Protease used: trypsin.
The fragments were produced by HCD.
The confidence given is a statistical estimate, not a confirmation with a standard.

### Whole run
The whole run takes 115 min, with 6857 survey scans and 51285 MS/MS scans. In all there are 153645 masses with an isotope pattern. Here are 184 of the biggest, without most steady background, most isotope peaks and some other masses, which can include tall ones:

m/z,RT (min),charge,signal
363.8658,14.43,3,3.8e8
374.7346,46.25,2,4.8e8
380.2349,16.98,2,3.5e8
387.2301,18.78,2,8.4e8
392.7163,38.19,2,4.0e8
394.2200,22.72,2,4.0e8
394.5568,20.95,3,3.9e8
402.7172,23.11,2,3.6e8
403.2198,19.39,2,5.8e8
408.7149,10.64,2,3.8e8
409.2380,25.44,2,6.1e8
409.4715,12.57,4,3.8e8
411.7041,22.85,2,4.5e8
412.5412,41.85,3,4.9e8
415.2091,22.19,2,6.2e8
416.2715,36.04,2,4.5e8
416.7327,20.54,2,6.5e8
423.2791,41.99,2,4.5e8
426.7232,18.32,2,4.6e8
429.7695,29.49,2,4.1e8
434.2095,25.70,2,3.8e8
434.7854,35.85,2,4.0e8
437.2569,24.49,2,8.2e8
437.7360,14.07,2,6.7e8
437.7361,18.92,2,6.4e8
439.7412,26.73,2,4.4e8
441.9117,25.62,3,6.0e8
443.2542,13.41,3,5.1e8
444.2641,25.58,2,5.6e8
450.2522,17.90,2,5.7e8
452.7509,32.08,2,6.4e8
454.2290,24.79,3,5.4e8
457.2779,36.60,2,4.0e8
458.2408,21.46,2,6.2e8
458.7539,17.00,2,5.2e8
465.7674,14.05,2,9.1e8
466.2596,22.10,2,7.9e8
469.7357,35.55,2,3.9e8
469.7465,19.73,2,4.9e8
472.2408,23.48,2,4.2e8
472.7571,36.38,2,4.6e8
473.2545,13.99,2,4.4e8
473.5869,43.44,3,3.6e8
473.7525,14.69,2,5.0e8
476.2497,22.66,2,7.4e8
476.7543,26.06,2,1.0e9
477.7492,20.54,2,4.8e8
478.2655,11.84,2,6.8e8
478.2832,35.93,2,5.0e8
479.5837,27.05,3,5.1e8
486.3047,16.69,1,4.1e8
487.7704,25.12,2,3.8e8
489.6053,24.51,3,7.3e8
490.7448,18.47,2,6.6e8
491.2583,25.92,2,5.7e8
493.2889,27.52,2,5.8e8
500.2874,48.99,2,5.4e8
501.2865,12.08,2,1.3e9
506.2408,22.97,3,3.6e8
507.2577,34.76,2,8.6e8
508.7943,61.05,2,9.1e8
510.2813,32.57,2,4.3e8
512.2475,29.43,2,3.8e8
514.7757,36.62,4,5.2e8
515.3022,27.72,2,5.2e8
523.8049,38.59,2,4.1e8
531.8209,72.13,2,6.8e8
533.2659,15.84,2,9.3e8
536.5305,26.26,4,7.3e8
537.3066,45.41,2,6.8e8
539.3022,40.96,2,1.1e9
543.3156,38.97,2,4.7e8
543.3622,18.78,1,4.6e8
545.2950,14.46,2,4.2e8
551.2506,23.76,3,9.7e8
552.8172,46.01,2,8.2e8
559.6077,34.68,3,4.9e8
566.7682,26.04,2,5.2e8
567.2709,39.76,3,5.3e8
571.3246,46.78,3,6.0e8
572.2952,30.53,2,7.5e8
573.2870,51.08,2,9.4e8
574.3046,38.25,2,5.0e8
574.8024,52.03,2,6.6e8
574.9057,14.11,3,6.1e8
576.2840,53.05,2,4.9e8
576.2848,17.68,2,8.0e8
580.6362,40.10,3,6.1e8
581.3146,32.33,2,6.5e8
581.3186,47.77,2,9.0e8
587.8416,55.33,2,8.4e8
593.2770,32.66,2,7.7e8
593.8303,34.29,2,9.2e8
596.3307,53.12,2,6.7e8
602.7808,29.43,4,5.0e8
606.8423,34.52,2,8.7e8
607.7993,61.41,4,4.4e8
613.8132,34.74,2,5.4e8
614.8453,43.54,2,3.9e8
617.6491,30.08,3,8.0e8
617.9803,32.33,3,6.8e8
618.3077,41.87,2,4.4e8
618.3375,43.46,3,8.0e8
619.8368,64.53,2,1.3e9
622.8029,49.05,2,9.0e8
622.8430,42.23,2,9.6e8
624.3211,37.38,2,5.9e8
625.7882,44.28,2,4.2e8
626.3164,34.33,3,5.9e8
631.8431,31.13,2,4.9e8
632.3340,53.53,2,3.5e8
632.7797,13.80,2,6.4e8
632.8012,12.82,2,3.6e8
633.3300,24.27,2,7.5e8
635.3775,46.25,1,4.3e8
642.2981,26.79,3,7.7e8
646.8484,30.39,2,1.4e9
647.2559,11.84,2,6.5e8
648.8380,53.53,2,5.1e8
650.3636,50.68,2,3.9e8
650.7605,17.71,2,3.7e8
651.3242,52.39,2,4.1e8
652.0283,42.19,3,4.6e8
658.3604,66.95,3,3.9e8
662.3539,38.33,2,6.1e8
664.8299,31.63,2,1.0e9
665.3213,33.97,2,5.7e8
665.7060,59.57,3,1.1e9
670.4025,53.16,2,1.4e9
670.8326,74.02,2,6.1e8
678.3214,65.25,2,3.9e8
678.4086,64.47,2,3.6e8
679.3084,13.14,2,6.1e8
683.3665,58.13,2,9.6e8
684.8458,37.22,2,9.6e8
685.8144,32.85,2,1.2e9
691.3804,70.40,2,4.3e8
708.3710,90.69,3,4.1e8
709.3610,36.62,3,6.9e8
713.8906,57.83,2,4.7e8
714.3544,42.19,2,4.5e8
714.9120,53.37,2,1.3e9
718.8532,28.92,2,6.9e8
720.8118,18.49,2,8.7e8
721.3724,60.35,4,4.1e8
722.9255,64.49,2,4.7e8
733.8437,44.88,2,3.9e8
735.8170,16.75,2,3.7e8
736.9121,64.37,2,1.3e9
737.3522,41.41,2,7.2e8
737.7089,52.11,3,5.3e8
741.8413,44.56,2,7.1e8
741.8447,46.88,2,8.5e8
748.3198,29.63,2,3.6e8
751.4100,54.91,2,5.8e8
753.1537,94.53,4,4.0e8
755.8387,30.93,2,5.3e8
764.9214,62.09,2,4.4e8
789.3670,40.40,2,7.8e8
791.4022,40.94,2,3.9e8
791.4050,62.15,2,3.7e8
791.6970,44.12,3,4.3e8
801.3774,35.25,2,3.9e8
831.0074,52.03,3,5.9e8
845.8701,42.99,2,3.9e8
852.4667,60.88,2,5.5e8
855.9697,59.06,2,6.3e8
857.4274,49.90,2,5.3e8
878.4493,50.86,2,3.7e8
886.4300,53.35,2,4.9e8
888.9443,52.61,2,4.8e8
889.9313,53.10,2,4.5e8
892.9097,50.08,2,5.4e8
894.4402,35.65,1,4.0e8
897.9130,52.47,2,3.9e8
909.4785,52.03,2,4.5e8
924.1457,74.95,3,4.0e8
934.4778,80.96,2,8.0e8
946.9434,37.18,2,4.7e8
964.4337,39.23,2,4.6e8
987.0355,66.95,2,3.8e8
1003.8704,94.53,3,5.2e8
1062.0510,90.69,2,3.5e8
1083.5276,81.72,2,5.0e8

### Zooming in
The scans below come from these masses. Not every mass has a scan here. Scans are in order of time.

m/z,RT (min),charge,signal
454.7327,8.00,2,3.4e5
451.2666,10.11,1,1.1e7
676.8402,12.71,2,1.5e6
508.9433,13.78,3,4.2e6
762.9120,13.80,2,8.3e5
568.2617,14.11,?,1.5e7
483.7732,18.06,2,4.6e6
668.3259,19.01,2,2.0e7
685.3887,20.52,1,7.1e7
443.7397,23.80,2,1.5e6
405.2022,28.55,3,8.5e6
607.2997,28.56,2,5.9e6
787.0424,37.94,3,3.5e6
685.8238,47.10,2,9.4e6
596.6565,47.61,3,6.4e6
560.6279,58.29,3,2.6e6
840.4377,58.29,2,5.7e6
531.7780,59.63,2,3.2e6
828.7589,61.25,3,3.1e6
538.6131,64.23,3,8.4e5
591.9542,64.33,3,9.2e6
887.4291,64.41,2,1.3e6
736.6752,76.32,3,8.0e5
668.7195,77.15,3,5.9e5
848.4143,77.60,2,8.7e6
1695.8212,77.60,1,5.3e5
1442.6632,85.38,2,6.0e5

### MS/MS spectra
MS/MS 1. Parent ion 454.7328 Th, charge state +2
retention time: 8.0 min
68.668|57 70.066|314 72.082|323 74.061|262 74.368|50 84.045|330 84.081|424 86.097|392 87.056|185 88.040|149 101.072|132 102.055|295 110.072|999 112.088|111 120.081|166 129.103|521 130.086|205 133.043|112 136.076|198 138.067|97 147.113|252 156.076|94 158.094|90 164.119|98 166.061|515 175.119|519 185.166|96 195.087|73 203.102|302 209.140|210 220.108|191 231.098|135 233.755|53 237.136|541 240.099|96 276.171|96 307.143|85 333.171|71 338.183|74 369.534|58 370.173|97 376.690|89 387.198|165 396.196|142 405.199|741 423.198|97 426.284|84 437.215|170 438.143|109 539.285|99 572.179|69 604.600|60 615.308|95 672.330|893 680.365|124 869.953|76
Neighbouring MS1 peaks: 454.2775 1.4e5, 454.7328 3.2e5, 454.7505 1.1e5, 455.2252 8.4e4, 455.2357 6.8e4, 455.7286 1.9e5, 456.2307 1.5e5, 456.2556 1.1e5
Identified fragments:
y1 175.119
y3 387.198
y5 615.308
y6 672.330
y7++ 405.199
b2 237.136
y1-NH3 158.094
y3-NH3 370.173
y7-H2O++ 396.196
a2 209.140
internal-HG 195.087
internal-HGVE 423.198
immonium P 70.066
immonium V 72.082
immonium E-H2O 84.045
immonium D 88.040
immonium E 102.055
immonium H 110.072
immonium R-NH3 112.088
Proposed peptides:
  VHGVEPDR (prob. 98%)

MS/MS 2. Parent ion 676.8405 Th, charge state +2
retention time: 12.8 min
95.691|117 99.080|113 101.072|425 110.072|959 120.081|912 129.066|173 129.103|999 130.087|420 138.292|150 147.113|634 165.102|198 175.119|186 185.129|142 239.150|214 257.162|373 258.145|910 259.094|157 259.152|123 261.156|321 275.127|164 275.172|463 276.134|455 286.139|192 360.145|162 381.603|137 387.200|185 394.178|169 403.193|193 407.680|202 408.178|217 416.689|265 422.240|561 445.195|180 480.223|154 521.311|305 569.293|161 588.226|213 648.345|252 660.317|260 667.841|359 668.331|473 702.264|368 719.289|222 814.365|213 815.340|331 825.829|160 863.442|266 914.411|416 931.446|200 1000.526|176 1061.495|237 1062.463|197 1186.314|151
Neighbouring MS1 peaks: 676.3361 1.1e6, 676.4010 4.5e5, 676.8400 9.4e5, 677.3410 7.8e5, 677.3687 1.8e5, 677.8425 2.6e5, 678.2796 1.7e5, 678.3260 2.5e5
Identified fragments:
y1 147.113
y2 275.172
y3 422.240
y4 521.311
y8 1000.526
y9++ 569.293
b6 719.289
b6++ 360.145
b7++ 416.689
b8 931.446
y1-H2O 129.103
y1-NH3 130.087
y2-H2O 257.162
y2-NH3 258.145
b5-NH3 588.226
b6-NH3 702.264
b7-H2O 814.365
b7-NH3 815.340
b7-H2O++ 407.680
b7-NH3++ 408.178
b8-NH3 914.411
b9-NH3 1061.495
a1 101.072
p-H2O++ 667.841
p-NH3++ 668.331
internal-HH 275.127
internal-FQ 276.134
internal-HDNI 480.223
immonium H 110.072
immonium F 120.081
Proposed peptides:
  QSHHDNIVFQK (prob. 99%)

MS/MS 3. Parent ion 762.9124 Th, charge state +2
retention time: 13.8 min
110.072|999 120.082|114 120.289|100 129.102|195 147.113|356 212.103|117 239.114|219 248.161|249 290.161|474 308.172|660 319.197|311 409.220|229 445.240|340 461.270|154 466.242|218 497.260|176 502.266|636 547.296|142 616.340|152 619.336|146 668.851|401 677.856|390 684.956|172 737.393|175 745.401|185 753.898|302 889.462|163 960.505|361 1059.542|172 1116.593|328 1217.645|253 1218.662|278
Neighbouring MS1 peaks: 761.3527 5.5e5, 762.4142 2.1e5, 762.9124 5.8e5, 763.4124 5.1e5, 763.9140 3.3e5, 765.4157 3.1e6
Identified fragments:
y1 147.113
y2 248.161
y3 319.197
y5 461.270
y9 889.462
y9++ 445.240
y10 960.505
y12 1116.593
y13 1217.645
y14++ 677.856
b3 308.172
b4 409.220
b5 466.242
b8 737.393
b10++ 497.260
y1-H2O 129.102
y14-H2O++ 668.851
b3-H2O 290.161
b6-H2O 547.296
p-H2O++ 753.898
internal-HT 239.114
immonium H 110.072
Proposed peptides:
  GIHTGVATQQAAAATK (prob. 99%)

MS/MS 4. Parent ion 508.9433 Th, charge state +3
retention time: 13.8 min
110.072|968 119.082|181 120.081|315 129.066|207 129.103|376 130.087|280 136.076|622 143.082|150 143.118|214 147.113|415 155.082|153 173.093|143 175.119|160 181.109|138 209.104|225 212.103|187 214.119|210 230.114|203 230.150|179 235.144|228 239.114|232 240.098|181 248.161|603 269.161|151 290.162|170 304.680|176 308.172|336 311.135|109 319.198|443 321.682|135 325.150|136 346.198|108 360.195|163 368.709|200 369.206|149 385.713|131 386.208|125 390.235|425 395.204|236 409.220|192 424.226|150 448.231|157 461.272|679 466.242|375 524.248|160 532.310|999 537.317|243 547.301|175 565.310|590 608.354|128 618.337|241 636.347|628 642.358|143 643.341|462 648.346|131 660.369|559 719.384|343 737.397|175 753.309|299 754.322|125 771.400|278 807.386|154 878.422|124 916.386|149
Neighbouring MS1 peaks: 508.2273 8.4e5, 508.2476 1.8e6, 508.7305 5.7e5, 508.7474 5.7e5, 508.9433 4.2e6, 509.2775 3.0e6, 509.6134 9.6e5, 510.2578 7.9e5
The same neutral mass as scan 3, at another charge and at about the same time. The peaks in common include that scan's b3, b4, b5, b8, y1, y2, y3 and y5.
Identified fragments:
y1 147.113
y2 248.161
y3 319.198
y4 390.235
y5 461.272
y6 532.310
y7 660.369
b3 308.172
b4 409.220
b5 466.242
b6 565.310
b7 636.347
b8 737.397
y1-H2O 129.103
y1-NH3 130.087
y2-H2O 230.150
y7-H2O 642.358
y7-NH3 643.341
y7-H2O++ 321.682
y8-NH3 771.400
y8-H2O++ 385.713
y8-NH3++ 386.208
b3-H2O 290.162
b5-H2O 448.231
b6-H2O 547.301
b7-H2O 618.337
b8-H2O 719.384
b8-H2O++ 360.195
b9-H2O++ 424.226
a2 143.118
a6 537.317
a7 608.354
internal-AA 143.082
internal-AT-H2O 155.082
internal-AT 173.093
internal-TQ-H2O 212.103
internal-AAA 214.119
internal-TQ 230.114
internal-HT 239.114
internal-HTGV 395.204
immonium H 110.072
Proposed peptides:
  GIHTGVATQQAAAATK (prob. 99%)

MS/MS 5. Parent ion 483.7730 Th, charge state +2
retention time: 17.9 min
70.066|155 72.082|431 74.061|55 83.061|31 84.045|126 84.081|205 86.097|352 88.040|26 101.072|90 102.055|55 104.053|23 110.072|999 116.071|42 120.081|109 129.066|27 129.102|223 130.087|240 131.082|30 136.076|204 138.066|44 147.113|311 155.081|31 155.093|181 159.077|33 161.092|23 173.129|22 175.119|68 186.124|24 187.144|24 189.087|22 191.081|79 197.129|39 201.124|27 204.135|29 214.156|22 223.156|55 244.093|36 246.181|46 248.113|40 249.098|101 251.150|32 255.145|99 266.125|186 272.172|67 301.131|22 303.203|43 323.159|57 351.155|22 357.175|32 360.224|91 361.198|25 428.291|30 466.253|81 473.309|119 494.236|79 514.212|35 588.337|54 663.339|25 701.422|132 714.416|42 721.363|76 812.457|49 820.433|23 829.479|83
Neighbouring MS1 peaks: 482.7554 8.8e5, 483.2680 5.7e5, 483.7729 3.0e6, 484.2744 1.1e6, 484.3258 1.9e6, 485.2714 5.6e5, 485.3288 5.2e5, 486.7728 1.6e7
Identified fragments:
y1 147.113
y2 246.181
y3 303.203
y4 360.224
y5 473.309
y6 588.337
y7 701.422
y8 829.479
b2 266.125
b4 494.236
b7 721.363
b8 820.433
y1-H2O 129.102
y1-NH3 130.087
y8-NH3 812.457
b2-H2O 248.113
b2-NH3 249.098
b3-H2O 361.198
internal-QID 357.175
immonium V 72.082
immonium Q-NH3 84.045
immonium K-NH3 84.081
immonium L/I 86.097
immonium D 88.040
immonium Q 101.072
immonium H 110.072
Proposed peptides:
  HQIDIGGVK (prob. 99%)

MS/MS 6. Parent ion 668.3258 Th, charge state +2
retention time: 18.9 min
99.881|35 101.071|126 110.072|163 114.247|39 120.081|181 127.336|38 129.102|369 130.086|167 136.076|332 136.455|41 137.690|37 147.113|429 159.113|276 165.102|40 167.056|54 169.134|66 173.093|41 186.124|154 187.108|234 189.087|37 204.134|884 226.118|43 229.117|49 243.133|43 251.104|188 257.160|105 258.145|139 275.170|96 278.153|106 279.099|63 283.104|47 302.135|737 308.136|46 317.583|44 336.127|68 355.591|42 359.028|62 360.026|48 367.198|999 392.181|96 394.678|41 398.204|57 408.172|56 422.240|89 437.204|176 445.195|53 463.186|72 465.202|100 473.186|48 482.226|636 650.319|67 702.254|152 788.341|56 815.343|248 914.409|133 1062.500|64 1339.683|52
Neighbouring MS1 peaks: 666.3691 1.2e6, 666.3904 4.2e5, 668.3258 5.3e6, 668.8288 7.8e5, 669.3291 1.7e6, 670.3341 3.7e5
Relative to scan 2, this peptide measures about 17.03 Da lighter. Shared peaks include that scan's y1, y2 and y3. Shifted by that mass, divided by the ion's charge: scan 2's b6 to 702.254, b7++ to 408.172, b8 to 914.409.
Identified fragments:
y1 147.113
y2 275.170
y3 422.240
b3 336.127
b4 473.186
b6 702.254
b7 815.343
b7++ 408.172
b8 914.409
y1-H2O 129.102
y1-NH3 130.086
y2-H2O 257.160
y2-NH3 258.145
a3 308.136
a4 445.195
immonium Q 101.071
immonium H 110.072
immonium F 120.081
Proposed peptides:
  (-17.03)-QSHHDNIVFQK (prob. 99%)

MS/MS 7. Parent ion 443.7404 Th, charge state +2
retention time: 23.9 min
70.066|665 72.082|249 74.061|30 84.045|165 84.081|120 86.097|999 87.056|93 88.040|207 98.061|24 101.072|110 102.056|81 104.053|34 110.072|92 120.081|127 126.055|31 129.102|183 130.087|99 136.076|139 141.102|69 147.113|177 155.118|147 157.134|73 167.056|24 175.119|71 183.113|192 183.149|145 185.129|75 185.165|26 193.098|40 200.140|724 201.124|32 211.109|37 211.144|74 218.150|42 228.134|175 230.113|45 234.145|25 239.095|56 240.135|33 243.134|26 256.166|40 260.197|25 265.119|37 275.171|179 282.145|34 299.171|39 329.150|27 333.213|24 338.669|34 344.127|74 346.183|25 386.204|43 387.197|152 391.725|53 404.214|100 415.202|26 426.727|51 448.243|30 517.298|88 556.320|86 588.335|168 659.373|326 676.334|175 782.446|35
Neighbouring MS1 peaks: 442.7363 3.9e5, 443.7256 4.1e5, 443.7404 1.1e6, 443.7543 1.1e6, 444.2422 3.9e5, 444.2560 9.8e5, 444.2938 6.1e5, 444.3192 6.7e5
Identified fragments:
y1 147.113
y2 234.145
y3 333.213
y4 448.243
y6 676.334
y6++ 338.669
y7++ 387.197
b2 211.144
y1-H2O 129.102
y1-NH3 130.087
a2 183.149
internal-PMD 344.127
immonium P 70.066
immonium V 72.082
immonium K-NH3 84.081
immonium L/I 86.097
immonium D 88.040
immonium M 104.053
Proposed peptides:
  LPPMDVSK (prob. 99%)
Further peaks fit a co-eluting peptide: NLAALEGAK (2+, m/z 443.75): y2 218.150, b2 228.134, y3 275.171, b3 299.171, y4 404.214, y5 517.298, y6 588.335, y7 659.373

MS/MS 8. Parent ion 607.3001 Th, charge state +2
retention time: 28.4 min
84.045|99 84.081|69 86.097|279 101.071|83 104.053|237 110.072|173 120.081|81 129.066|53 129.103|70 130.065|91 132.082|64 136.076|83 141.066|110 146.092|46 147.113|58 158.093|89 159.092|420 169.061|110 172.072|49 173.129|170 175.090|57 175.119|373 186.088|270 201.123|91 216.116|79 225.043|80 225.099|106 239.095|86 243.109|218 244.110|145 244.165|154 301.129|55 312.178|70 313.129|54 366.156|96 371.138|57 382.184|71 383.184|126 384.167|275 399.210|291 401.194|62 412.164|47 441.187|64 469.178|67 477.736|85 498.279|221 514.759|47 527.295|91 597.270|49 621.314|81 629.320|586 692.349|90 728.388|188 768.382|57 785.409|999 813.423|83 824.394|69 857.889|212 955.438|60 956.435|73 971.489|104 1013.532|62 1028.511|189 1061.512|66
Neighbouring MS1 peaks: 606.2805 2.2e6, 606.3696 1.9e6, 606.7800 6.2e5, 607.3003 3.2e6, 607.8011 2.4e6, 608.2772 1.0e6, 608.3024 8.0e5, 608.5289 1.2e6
Identified fragments:
y1 175.119
y2 312.178
y3 399.210
y4 498.279
y5 629.320
y6 728.388
y7 785.409
y8 971.489
y9 1028.511
y9++ 514.759
b2 186.088
b3 243.109
y3-NH3 382.184
y7-NH3 768.382
y8-NH3++ 477.736
b2-NH3 169.061
b3-H2O 225.099
b4-NH3 412.164
a2 158.093
internal-NG 172.072
internal-GW-CO 216.116
internal-GW 244.110
internal-GWG 301.129
immonium M 104.053
immonium H 110.072
immonium W 159.092
Proposed peptides:
  ANGWGVMVSHR (prob. 99%)

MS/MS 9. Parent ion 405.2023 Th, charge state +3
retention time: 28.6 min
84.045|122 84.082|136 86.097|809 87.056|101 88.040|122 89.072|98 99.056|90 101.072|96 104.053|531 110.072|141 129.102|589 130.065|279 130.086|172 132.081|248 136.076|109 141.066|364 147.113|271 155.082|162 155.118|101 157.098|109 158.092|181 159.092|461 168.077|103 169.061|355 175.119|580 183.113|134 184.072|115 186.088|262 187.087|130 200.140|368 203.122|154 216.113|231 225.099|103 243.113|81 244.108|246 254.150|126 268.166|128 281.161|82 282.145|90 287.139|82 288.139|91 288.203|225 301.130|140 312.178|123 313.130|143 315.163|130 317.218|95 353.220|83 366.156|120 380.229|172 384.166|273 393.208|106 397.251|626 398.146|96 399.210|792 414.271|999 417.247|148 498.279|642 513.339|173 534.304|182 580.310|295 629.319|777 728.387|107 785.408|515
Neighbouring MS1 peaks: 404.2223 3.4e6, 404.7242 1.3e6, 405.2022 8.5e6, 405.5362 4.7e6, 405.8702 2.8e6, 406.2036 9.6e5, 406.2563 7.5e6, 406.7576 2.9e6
The same neutral mass as scan 8, at another charge and at about the same time. Recurring here: scan 8's b2, y1, y2, y3, y4, y5, y6 and y7.
Identified fragments:
y1 175.119
y2 312.178
y3 399.210
y4 498.279
y5 629.319
y5++ 315.163
y6 728.387
y7 785.408
y7++ 393.208
b2 186.088
b2-H2O 168.077
b2-NH3 169.061
b3-H2O 225.099
a2 158.092
internal-GVM 288.139
internal-GWG 301.130
immonium N 87.056
immonium M 104.053
immonium H 110.072
immonium W 159.092
Proposed peptides:
  ANGWGVMVSHR (prob. 99%)

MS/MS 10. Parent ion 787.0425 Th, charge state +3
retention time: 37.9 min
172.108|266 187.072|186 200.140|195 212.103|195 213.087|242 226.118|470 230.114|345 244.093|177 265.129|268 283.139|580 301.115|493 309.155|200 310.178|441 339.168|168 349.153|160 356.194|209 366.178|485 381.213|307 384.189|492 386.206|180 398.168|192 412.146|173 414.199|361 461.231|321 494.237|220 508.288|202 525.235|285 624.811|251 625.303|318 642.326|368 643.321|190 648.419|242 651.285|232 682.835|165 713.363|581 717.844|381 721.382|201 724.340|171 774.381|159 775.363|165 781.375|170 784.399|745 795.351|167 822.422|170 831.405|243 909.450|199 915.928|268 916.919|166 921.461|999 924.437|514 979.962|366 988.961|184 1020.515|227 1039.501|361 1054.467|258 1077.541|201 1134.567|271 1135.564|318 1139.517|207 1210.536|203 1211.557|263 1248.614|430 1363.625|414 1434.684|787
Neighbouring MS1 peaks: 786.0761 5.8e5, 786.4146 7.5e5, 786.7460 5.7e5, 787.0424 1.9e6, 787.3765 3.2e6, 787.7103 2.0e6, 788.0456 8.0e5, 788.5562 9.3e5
Identified fragments:
y2 310.178
y3 381.213
y5 642.326
y6 713.363
y7 784.399
y8 921.461
y8++ 461.231
y9 1020.515
y10 1077.541
y11 1134.567
y12 1248.614
y12++ 624.811
y13 1363.625
y14 1434.684
y14++ 717.844
y15++ 774.381
y16++ 831.405
y18++ 924.437
b3 283.139
b4 384.189
y5-NH3 625.303
y18-NH3++ 915.928
y19-NH3++ 979.962
b3-H2O 265.129
b4-H2O 366.178
b5-H2O 494.237
a4 356.194
p-NH3+++ 781.375
internal-GE 187.072
internal-QT-H2O 212.103
internal-PQ 226.118
internal-QT 230.114
internal-EN 244.093
internal-GEN 301.115
internal-NAY 349.153
internal-GENI 414.199
y11 M+1 1135.564
Proposed peptides:
  GPQTQGENIADNGGVHAAFNAYK (prob. 99%)

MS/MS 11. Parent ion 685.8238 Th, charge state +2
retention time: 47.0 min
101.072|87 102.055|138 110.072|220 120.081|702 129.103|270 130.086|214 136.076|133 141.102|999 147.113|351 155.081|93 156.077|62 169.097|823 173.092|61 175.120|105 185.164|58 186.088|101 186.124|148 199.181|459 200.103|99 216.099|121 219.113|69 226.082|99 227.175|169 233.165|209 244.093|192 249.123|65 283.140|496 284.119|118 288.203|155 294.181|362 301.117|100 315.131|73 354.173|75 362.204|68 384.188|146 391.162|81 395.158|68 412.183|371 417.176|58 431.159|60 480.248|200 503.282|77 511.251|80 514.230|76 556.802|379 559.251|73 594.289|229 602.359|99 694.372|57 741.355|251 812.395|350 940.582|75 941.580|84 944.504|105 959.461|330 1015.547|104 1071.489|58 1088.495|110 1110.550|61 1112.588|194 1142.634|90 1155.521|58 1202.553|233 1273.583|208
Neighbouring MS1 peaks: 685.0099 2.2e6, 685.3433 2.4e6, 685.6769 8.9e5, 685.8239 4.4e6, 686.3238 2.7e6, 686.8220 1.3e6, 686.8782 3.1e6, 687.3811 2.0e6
Identified fragments:
y1 147.113
y2 294.181
y4 480.248
y5 594.289
y6 741.355
y7 812.395
y8 959.461
y10 1202.553
y11 1273.583
b2 169.097
b3 283.140
b4 412.183
b5 559.251
y1-H2O 129.103
y1-NH3 130.086
b4-NH3 395.158
a2 141.102
a4 384.188
internal-AN 186.088
internal-NE-CO 216.099
internal-FA 219.113
internal-NE-H2O 226.082
internal-NE 244.093
internal-ANE 315.131
internal-NEF 391.162
immonium E 102.055
immonium F 120.081
Proposed peptides:
  PANEFAFNGEFK (prob. 99%)

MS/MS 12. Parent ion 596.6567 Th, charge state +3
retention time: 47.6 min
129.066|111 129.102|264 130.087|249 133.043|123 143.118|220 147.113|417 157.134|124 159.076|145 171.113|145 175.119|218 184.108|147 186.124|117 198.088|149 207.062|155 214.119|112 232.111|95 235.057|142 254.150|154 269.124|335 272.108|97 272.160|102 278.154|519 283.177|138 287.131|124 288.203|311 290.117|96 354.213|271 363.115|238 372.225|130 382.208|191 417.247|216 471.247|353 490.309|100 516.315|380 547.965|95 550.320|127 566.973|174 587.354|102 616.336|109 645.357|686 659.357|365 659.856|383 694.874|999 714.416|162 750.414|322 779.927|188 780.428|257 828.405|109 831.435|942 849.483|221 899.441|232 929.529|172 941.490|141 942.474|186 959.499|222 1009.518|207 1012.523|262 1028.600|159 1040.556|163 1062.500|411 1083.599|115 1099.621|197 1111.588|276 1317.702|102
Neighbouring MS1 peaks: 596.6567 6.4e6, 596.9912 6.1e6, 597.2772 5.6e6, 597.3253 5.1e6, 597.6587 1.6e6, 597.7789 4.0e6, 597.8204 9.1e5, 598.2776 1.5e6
Identified fragments:
y1 147.113
y2 278.154
y4 490.309
y8 929.529
y9 1028.600
y10 1099.621
y10++ 550.320
y12 1317.702
y12++ 659.357
y13++ 694.874
y15++ 779.927
b2 129.066
b4 287.131
y1-H2O 129.102
y1-NH3 130.087
b4-H2O 269.124
b5-H2O 382.208
internal-TGI-H2O 254.150
internal-ASM-H2O 272.108
internal-TGI 272.160
internal-ASM 290.117
y12++ M+1 659.856
y15++ M+1 780.428
Proposed peptides:
  AGTGIASMAVARPDLVMK (prob. 99%)

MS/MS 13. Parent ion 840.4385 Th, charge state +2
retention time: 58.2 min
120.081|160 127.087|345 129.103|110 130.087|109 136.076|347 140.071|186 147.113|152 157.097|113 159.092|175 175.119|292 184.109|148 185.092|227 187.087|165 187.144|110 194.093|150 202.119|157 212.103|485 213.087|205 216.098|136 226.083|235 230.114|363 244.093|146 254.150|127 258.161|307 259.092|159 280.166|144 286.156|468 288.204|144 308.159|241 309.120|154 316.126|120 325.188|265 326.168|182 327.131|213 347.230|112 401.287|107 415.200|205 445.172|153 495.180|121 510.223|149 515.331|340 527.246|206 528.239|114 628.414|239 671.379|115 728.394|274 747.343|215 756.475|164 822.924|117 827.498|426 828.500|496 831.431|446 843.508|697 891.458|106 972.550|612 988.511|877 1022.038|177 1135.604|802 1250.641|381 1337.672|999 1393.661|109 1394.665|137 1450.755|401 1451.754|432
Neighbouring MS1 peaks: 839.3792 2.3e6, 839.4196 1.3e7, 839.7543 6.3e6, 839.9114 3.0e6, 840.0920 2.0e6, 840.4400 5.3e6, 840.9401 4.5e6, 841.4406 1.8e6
Identified fragments:
y1 175.119
y2 288.204
y3 401.287
y4 515.331
y5 628.414
y6 756.475
y7 843.508
y8 972.550
y9 1135.604
y10 1250.641
y11 1337.672
y12 1450.755
b2 230.114
b2-H2O 212.103
b2-NH3 213.087
b3-H2O 325.188
b3-NH3 326.168
b5-H2O 527.246
a2 202.119
p-H2O++ 831.431
internal-SQ 216.098
immonium Y 136.076
y12 M+1 1451.754
Proposed peptides:
  QTISDYESQINLLR (prob. 99%)

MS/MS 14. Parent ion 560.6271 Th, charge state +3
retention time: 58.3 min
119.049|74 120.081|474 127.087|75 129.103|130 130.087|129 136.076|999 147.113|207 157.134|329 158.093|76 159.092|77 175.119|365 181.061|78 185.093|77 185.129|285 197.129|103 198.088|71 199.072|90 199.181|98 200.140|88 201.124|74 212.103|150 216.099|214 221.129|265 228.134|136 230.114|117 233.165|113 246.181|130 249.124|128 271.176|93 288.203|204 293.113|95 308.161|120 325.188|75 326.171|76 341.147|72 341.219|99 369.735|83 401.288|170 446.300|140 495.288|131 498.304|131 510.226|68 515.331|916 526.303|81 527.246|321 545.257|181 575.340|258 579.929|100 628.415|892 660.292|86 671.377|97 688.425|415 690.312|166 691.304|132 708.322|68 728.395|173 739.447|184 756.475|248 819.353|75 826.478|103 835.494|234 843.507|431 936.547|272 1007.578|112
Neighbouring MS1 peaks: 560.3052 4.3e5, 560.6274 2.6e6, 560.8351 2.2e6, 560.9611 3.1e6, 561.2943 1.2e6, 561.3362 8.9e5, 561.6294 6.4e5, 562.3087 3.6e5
Same neutral mass as scan 13, in a different charge state and at about the same time. Recurring here: scan 13's b2, y1, y2, y3, y4, y5, y6 and y7.
Identified fragments:
y1 175.119
y2 288.203
y3 401.288
y4 515.331
y5 628.415
y6 756.475
y7 843.507
b2 230.114
b5 545.257
b6 708.322
y1-NH3 158.093
y2-NH3 271.176
y4-NH3 498.304
y6-NH3 739.447
y7-NH3 826.478
b2-H2O 212.103
b3-H2O 325.188
b3-NH3 326.171
b5-H2O 527.246
b6-H2O 690.312
b7-H2O 819.353
internal-SQ-H2O 198.088
internal-IN-CO 200.140
internal-IS 201.124
internal-SQ 216.099
internal-IN 228.134
internal-YE 293.113
internal-INL 341.219
immonium Y 136.076
Proposed peptides:
  QTISDYESQINLLR (prob. 99%)
Further peaks fit a co-eluting peptide: LATFIESIVK (2+, m/z 560.84): y1 147.113, b2 185.129, y2 246.181, y4 446.300, y5 575.340, y6 688.425, y7 835.494, y8 936.547, y9 1007.578

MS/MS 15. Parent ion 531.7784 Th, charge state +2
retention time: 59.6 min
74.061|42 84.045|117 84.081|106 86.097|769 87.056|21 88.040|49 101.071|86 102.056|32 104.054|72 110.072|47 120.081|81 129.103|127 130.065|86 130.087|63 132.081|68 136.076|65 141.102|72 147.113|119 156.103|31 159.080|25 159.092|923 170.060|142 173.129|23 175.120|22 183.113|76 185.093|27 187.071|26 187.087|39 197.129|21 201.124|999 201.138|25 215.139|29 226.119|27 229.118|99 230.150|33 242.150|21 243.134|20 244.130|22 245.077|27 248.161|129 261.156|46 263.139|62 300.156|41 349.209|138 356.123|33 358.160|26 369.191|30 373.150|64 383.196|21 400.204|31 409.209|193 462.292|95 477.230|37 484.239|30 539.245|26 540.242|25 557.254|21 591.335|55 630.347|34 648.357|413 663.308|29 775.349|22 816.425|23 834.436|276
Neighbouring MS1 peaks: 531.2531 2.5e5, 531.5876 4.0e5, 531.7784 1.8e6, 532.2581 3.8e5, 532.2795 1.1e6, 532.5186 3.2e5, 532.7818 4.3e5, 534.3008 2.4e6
Identified fragments:
y1 147.113
y2 248.161
y3 349.209
y4 462.292
y5 591.335
y6 648.357
y7 834.436
b2 229.118
y1-H2O 129.103
y1-NH3 130.087
y2-H2O 230.150
y6-H2O 630.347
y7-H2O 816.425
y7-NH3++ 409.209
a1 88.040
a2 201.124
internal-GE 187.071
internal-LT-H2O 197.129
internal-LT 215.139
internal-EL 243.134
internal-GEL 300.156
internal-WGE 373.150
immonium T 74.061
immonium E-H2O 84.045
immonium K-NH3 84.081
immonium L/I 86.097
immonium E 102.056
immonium W 159.092
Proposed peptides:
  DLWGELTTK (prob. 99%)

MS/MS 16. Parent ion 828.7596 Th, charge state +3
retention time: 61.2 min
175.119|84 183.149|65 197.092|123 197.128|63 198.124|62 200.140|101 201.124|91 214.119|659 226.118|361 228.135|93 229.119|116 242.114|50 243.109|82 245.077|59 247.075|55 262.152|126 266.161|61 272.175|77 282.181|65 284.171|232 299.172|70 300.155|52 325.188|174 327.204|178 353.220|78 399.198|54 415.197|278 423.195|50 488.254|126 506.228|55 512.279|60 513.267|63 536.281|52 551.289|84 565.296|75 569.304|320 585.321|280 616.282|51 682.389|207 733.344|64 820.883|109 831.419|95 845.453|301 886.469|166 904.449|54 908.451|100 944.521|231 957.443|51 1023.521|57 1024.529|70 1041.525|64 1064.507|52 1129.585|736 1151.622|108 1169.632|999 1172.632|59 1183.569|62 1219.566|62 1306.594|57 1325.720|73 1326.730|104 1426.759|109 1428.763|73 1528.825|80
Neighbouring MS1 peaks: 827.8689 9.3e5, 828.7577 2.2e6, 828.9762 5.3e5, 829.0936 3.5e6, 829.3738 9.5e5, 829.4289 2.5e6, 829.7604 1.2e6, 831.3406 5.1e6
Identified fragments:
y2 284.171
y3 399.198
y4 512.279
y5 569.304
y6 682.389
y7 845.453
y8 944.521
y10 1169.632
y10++ 585.321
y12 1325.720
y13 1426.759
b2 214.119
b3 327.204
b5 513.267
b9 957.443
y2-H2O 266.161
y5-H2O 551.289
y10-H2O 1151.622
b2-NH3 197.092
internal-VP 197.128
internal-PQ-CO 198.124
internal-NL-CO 200.140
internal-LD-CO 201.124
internal-PQ 226.118
internal-NL 228.135
internal-LD 229.119
internal-NQ 243.109
internal-DM 247.075
internal-NLA 299.172
internal-LAD 300.155
internal-VPQ 325.188
internal-ANQT 415.197
internal-PQVY 488.254
y12 M+1 1326.730
Proposed peptides:
  VNLADMANQTTGVPQVYIGLDHK (prob. 99%)

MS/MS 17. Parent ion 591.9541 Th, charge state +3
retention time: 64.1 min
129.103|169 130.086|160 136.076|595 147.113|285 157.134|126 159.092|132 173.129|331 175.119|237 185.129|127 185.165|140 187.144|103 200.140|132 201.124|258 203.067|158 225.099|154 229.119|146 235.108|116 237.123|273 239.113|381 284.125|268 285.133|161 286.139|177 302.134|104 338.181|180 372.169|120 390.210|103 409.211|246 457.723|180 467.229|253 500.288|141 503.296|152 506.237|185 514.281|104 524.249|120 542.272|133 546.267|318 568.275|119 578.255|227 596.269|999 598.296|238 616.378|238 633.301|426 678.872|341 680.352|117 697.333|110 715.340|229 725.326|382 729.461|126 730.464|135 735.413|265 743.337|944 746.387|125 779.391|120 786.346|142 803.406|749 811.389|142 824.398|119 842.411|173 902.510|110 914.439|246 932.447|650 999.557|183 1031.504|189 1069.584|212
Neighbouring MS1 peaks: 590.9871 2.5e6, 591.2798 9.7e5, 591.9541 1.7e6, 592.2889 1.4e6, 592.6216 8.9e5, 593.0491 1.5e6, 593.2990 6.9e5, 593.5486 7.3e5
Identified fragments:
y1 147.113
y3 409.211
y4 546.267
y5 633.301
y6 746.387
y7 803.406
y8 932.447
y9 1031.504
b2 239.113
b3 338.181
b4 467.229
b5 596.269
b6 743.337
b6++ 372.169
b7 842.411
y1-H2O 129.103
y1-NH3 130.086
y8-H2O 914.439
y8-H2O++ 457.723
b5-H2O 578.255
b6-H2O 725.326
b7-H2O 824.398
a5 568.275
a6 715.340
internal-TV-CO 173.129
internal-TV 201.124
internal-SH 225.099
internal-VE 229.119
internal-HF 285.133
internal-VEG 286.139
Proposed peptides:
  HTVEEFVEGLSHFDK (prob. 99%)

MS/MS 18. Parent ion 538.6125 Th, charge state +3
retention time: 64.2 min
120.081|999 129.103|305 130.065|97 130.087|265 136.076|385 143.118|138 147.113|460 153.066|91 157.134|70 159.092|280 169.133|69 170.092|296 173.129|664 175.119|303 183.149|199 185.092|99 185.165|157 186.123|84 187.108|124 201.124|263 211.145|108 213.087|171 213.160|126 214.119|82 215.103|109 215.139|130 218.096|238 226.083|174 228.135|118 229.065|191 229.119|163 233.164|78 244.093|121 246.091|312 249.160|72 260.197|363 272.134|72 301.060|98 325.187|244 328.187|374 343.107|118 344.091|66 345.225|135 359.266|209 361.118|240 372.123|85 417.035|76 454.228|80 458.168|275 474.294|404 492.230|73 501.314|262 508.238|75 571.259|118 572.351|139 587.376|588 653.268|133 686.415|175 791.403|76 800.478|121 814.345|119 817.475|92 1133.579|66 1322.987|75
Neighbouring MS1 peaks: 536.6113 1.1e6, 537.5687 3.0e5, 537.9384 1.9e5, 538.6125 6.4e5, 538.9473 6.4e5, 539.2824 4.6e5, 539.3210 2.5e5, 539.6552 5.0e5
Identified fragments:
y1 147.113
y2 260.197
y3 359.266
y4 474.294
y5 587.376
b2 246.091
b3 361.118
b4 458.168
b5 571.259
b7 814.345
y1-H2O 129.103
y1-NH3 130.087
b2-NH3 229.065
b3-H2O 343.107
b3-NH3 344.091
a2 218.096
internal-PLN 325.187
internal-VID 328.187
internal-PLNE 454.228
Proposed peptides:
  NMDPLNENVIDVLK (prob. 99%)

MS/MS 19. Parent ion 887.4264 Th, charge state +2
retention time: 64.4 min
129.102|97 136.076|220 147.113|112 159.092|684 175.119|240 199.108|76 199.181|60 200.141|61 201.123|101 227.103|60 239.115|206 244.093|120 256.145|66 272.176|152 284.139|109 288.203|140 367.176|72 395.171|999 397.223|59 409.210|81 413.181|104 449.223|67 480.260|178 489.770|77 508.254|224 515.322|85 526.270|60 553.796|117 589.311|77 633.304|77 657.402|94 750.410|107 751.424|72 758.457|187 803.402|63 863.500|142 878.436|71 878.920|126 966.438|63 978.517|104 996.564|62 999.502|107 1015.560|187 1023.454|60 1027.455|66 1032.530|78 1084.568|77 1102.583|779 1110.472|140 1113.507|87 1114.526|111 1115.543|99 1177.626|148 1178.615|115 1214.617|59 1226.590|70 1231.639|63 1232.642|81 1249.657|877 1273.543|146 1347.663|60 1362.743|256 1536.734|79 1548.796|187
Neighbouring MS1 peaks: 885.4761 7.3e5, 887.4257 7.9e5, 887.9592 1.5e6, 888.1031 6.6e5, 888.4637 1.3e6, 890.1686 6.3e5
Same neutral mass as scan 17, at another charge and at about the same time. Recurring here: scan 17's b2, y1, y3, y5 and y7.
Identified fragments:
y1 147.113
y3 409.210
y5 633.304
y7 803.402
b2 239.115
y1-H2O 129.102
b4-H2O 449.223
p-H2O++ 878.436
p-NH3++ 878.920
Proposed peptides:
  HTVEEFVEGLSHFDK (prob. 90%)
Further peaks fit a co-eluting peptide: EPWLFSEQTQQIIR (2+, m/z 887.96): y1 175.119, b2 227.103, y2 288.203, b3 413.181, b4 526.270, y5 657.402, y6 758.457, y8 1015.560, y9 1102.583, y10 1249.657, y11 1362.743

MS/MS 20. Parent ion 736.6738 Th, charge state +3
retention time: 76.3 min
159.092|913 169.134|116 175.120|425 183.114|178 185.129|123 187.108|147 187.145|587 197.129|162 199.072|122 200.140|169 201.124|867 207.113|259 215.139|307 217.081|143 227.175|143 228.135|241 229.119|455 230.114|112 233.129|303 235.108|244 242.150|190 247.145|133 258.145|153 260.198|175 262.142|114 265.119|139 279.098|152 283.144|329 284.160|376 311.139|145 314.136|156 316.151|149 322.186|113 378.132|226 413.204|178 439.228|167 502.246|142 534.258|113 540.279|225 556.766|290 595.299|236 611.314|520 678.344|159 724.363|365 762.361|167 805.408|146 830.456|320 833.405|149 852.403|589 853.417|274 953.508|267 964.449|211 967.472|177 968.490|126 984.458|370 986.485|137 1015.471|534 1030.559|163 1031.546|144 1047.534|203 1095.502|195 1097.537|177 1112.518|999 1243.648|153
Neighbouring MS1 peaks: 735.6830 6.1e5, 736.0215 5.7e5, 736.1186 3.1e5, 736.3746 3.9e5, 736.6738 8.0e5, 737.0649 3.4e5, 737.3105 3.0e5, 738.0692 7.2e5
Identified fragments:
y1 175.120
y2 322.186
y4 595.299
y7 1015.471
y8 1112.518
y8++ 556.766
b2 279.098
b8 852.403
b10 1095.502
internal-AAV 242.150
immonium W 159.092
Proposed peptides:
  YDGQAAVFGWPYQEC(+57.02)LFR picked at isotope +1 (prob. 90%)

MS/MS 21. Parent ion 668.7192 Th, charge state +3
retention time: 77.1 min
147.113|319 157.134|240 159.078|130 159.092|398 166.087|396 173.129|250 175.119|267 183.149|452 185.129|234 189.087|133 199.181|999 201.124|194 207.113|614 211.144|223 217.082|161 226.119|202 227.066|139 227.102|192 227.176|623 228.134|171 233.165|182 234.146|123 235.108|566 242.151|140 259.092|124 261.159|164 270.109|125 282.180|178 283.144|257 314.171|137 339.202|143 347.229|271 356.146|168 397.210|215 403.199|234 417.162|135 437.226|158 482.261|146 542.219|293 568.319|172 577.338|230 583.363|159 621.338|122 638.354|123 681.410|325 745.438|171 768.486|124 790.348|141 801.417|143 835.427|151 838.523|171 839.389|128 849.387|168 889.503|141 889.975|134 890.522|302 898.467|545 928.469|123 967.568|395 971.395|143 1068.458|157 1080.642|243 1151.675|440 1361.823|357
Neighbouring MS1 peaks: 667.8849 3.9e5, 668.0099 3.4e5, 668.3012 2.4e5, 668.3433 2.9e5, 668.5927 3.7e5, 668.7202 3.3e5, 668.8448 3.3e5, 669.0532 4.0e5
Identified fragments:
y1 147.113
y2 234.146
y3 347.229
y5 583.363
y8 838.523
y9 967.568
y10 1080.642
y11 1151.675
y13 1361.823
y13++ 681.410
y17++ 889.503
b2 227.176
a2 199.181
internal-PIA 282.180
internal-AIE 314.171
internal-EEP 356.146
internal-ASEE 417.162
Proposed peptides:
  ILASEEPIAIEAALHVLSK (prob. 99%)

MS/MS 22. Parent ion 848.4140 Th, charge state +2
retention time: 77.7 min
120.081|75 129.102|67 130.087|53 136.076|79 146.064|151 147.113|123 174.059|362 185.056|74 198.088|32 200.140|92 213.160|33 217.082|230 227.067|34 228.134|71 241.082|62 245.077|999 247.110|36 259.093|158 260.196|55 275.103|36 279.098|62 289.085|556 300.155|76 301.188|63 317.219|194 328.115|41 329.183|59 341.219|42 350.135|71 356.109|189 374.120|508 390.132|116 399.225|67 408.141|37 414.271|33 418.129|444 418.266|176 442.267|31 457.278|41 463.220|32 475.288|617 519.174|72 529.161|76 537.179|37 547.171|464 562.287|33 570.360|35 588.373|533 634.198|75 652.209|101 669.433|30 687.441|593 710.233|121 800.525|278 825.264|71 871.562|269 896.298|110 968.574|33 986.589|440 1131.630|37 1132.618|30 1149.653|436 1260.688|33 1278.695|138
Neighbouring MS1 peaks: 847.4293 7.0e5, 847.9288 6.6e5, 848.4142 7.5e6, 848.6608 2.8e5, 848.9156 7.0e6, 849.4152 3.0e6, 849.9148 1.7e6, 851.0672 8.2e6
Identified fragments:
y1 147.113
y2 260.196
y3 317.219
y4 418.266
y5 475.288
y6 588.373
y7 687.441
y8 800.525
y9 871.562
y10 986.589
y11 1149.653
y12 1278.695
b1 174.059
b2 289.085
b3 418.129
b4 547.171
b5 710.233
b6 825.264
b7 896.298
y1-H2O 129.102
y1-NH3 130.087
y5-H2O 457.278
y6-H2O 570.360
y7-H2O 669.433
y10-H2O 968.574
y11-NH3 1132.618
y12-H2O 1260.688
b4-H2O 529.161
a1 146.064
a3 390.132
a4 519.174
internal-IV 213.160
internal-DE-CO 217.082
internal-DE-H2O 227.067
internal-EE-H2O 241.082
internal-DE 245.077
internal-EE 259.093
internal-YD 279.098
internal-DAI 300.155
internal-LGTG 329.183
internal-YDA 350.135
internal-DEE-H2O 356.109
internal-DEE 374.120
internal-DAIV 399.225
internal-EYD 408.141
internal-YDAI 463.220
immonium Y 136.076
Proposed peptides:
  (+42.01)-MDEEYDAIVLGTGLK (prob. 99%)

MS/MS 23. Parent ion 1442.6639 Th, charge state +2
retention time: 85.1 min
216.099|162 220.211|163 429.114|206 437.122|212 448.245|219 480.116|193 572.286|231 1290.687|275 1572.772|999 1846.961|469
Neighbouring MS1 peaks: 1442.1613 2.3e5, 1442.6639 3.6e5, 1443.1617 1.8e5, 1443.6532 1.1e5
Identified fragments:
y4 572.286
y13 1572.772
b2 216.099
Proposed peptides:
  TNTFSSSADEDGVPNEVADYLVYFSR picked at isotope +1 (prob. 60%)
  another sequence or form (prob. 40%)

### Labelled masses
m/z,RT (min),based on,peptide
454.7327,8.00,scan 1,VHGVEPDR
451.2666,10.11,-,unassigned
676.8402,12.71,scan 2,QSHHDNIVFQK
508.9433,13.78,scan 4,GIHTGVATQQAAAATK
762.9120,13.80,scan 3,GIHTGVATQQAAAATK
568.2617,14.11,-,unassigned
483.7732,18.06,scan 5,HQIDIGGVK
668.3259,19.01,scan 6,(-17.03)-QSHHDNIVFQK
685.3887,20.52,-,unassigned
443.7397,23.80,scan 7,LPPMDVSK
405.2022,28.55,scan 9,ANGWGVMVSHR
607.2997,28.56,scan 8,ANGWGVMVSHR
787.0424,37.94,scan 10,GPQTQGENIADNGGVHAAFNAYK
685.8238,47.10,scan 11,PANEFAFNGEFK
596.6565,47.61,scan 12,AGTGIASMAVARPDLVMK
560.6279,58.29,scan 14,QTISDYESQINLLR
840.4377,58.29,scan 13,QTISDYESQINLLR
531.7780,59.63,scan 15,DLWGELTTK
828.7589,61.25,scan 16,VNLADMANQTTGVPQVYIGLDHK
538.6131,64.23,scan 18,NMDPLNENVIDVLK
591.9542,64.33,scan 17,HTVEEFVEGLSHFDK
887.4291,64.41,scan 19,HTVEEFVEGLSHFDK
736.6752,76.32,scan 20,YDGQAAVFGWPYQEC(+57.02)LFR picked at isotope +1
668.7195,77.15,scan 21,ILASEEPIAIEAALHVLSK
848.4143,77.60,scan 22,(+42.01)-MDEEYDAIVLGTGLK
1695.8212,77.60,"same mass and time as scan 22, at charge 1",(+42.01)-MDEEYDAIVLGTGLK
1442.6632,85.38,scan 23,TNTFSSSADEDGVPNEVADYLVYFSR picked at isotope +1 (uncertain)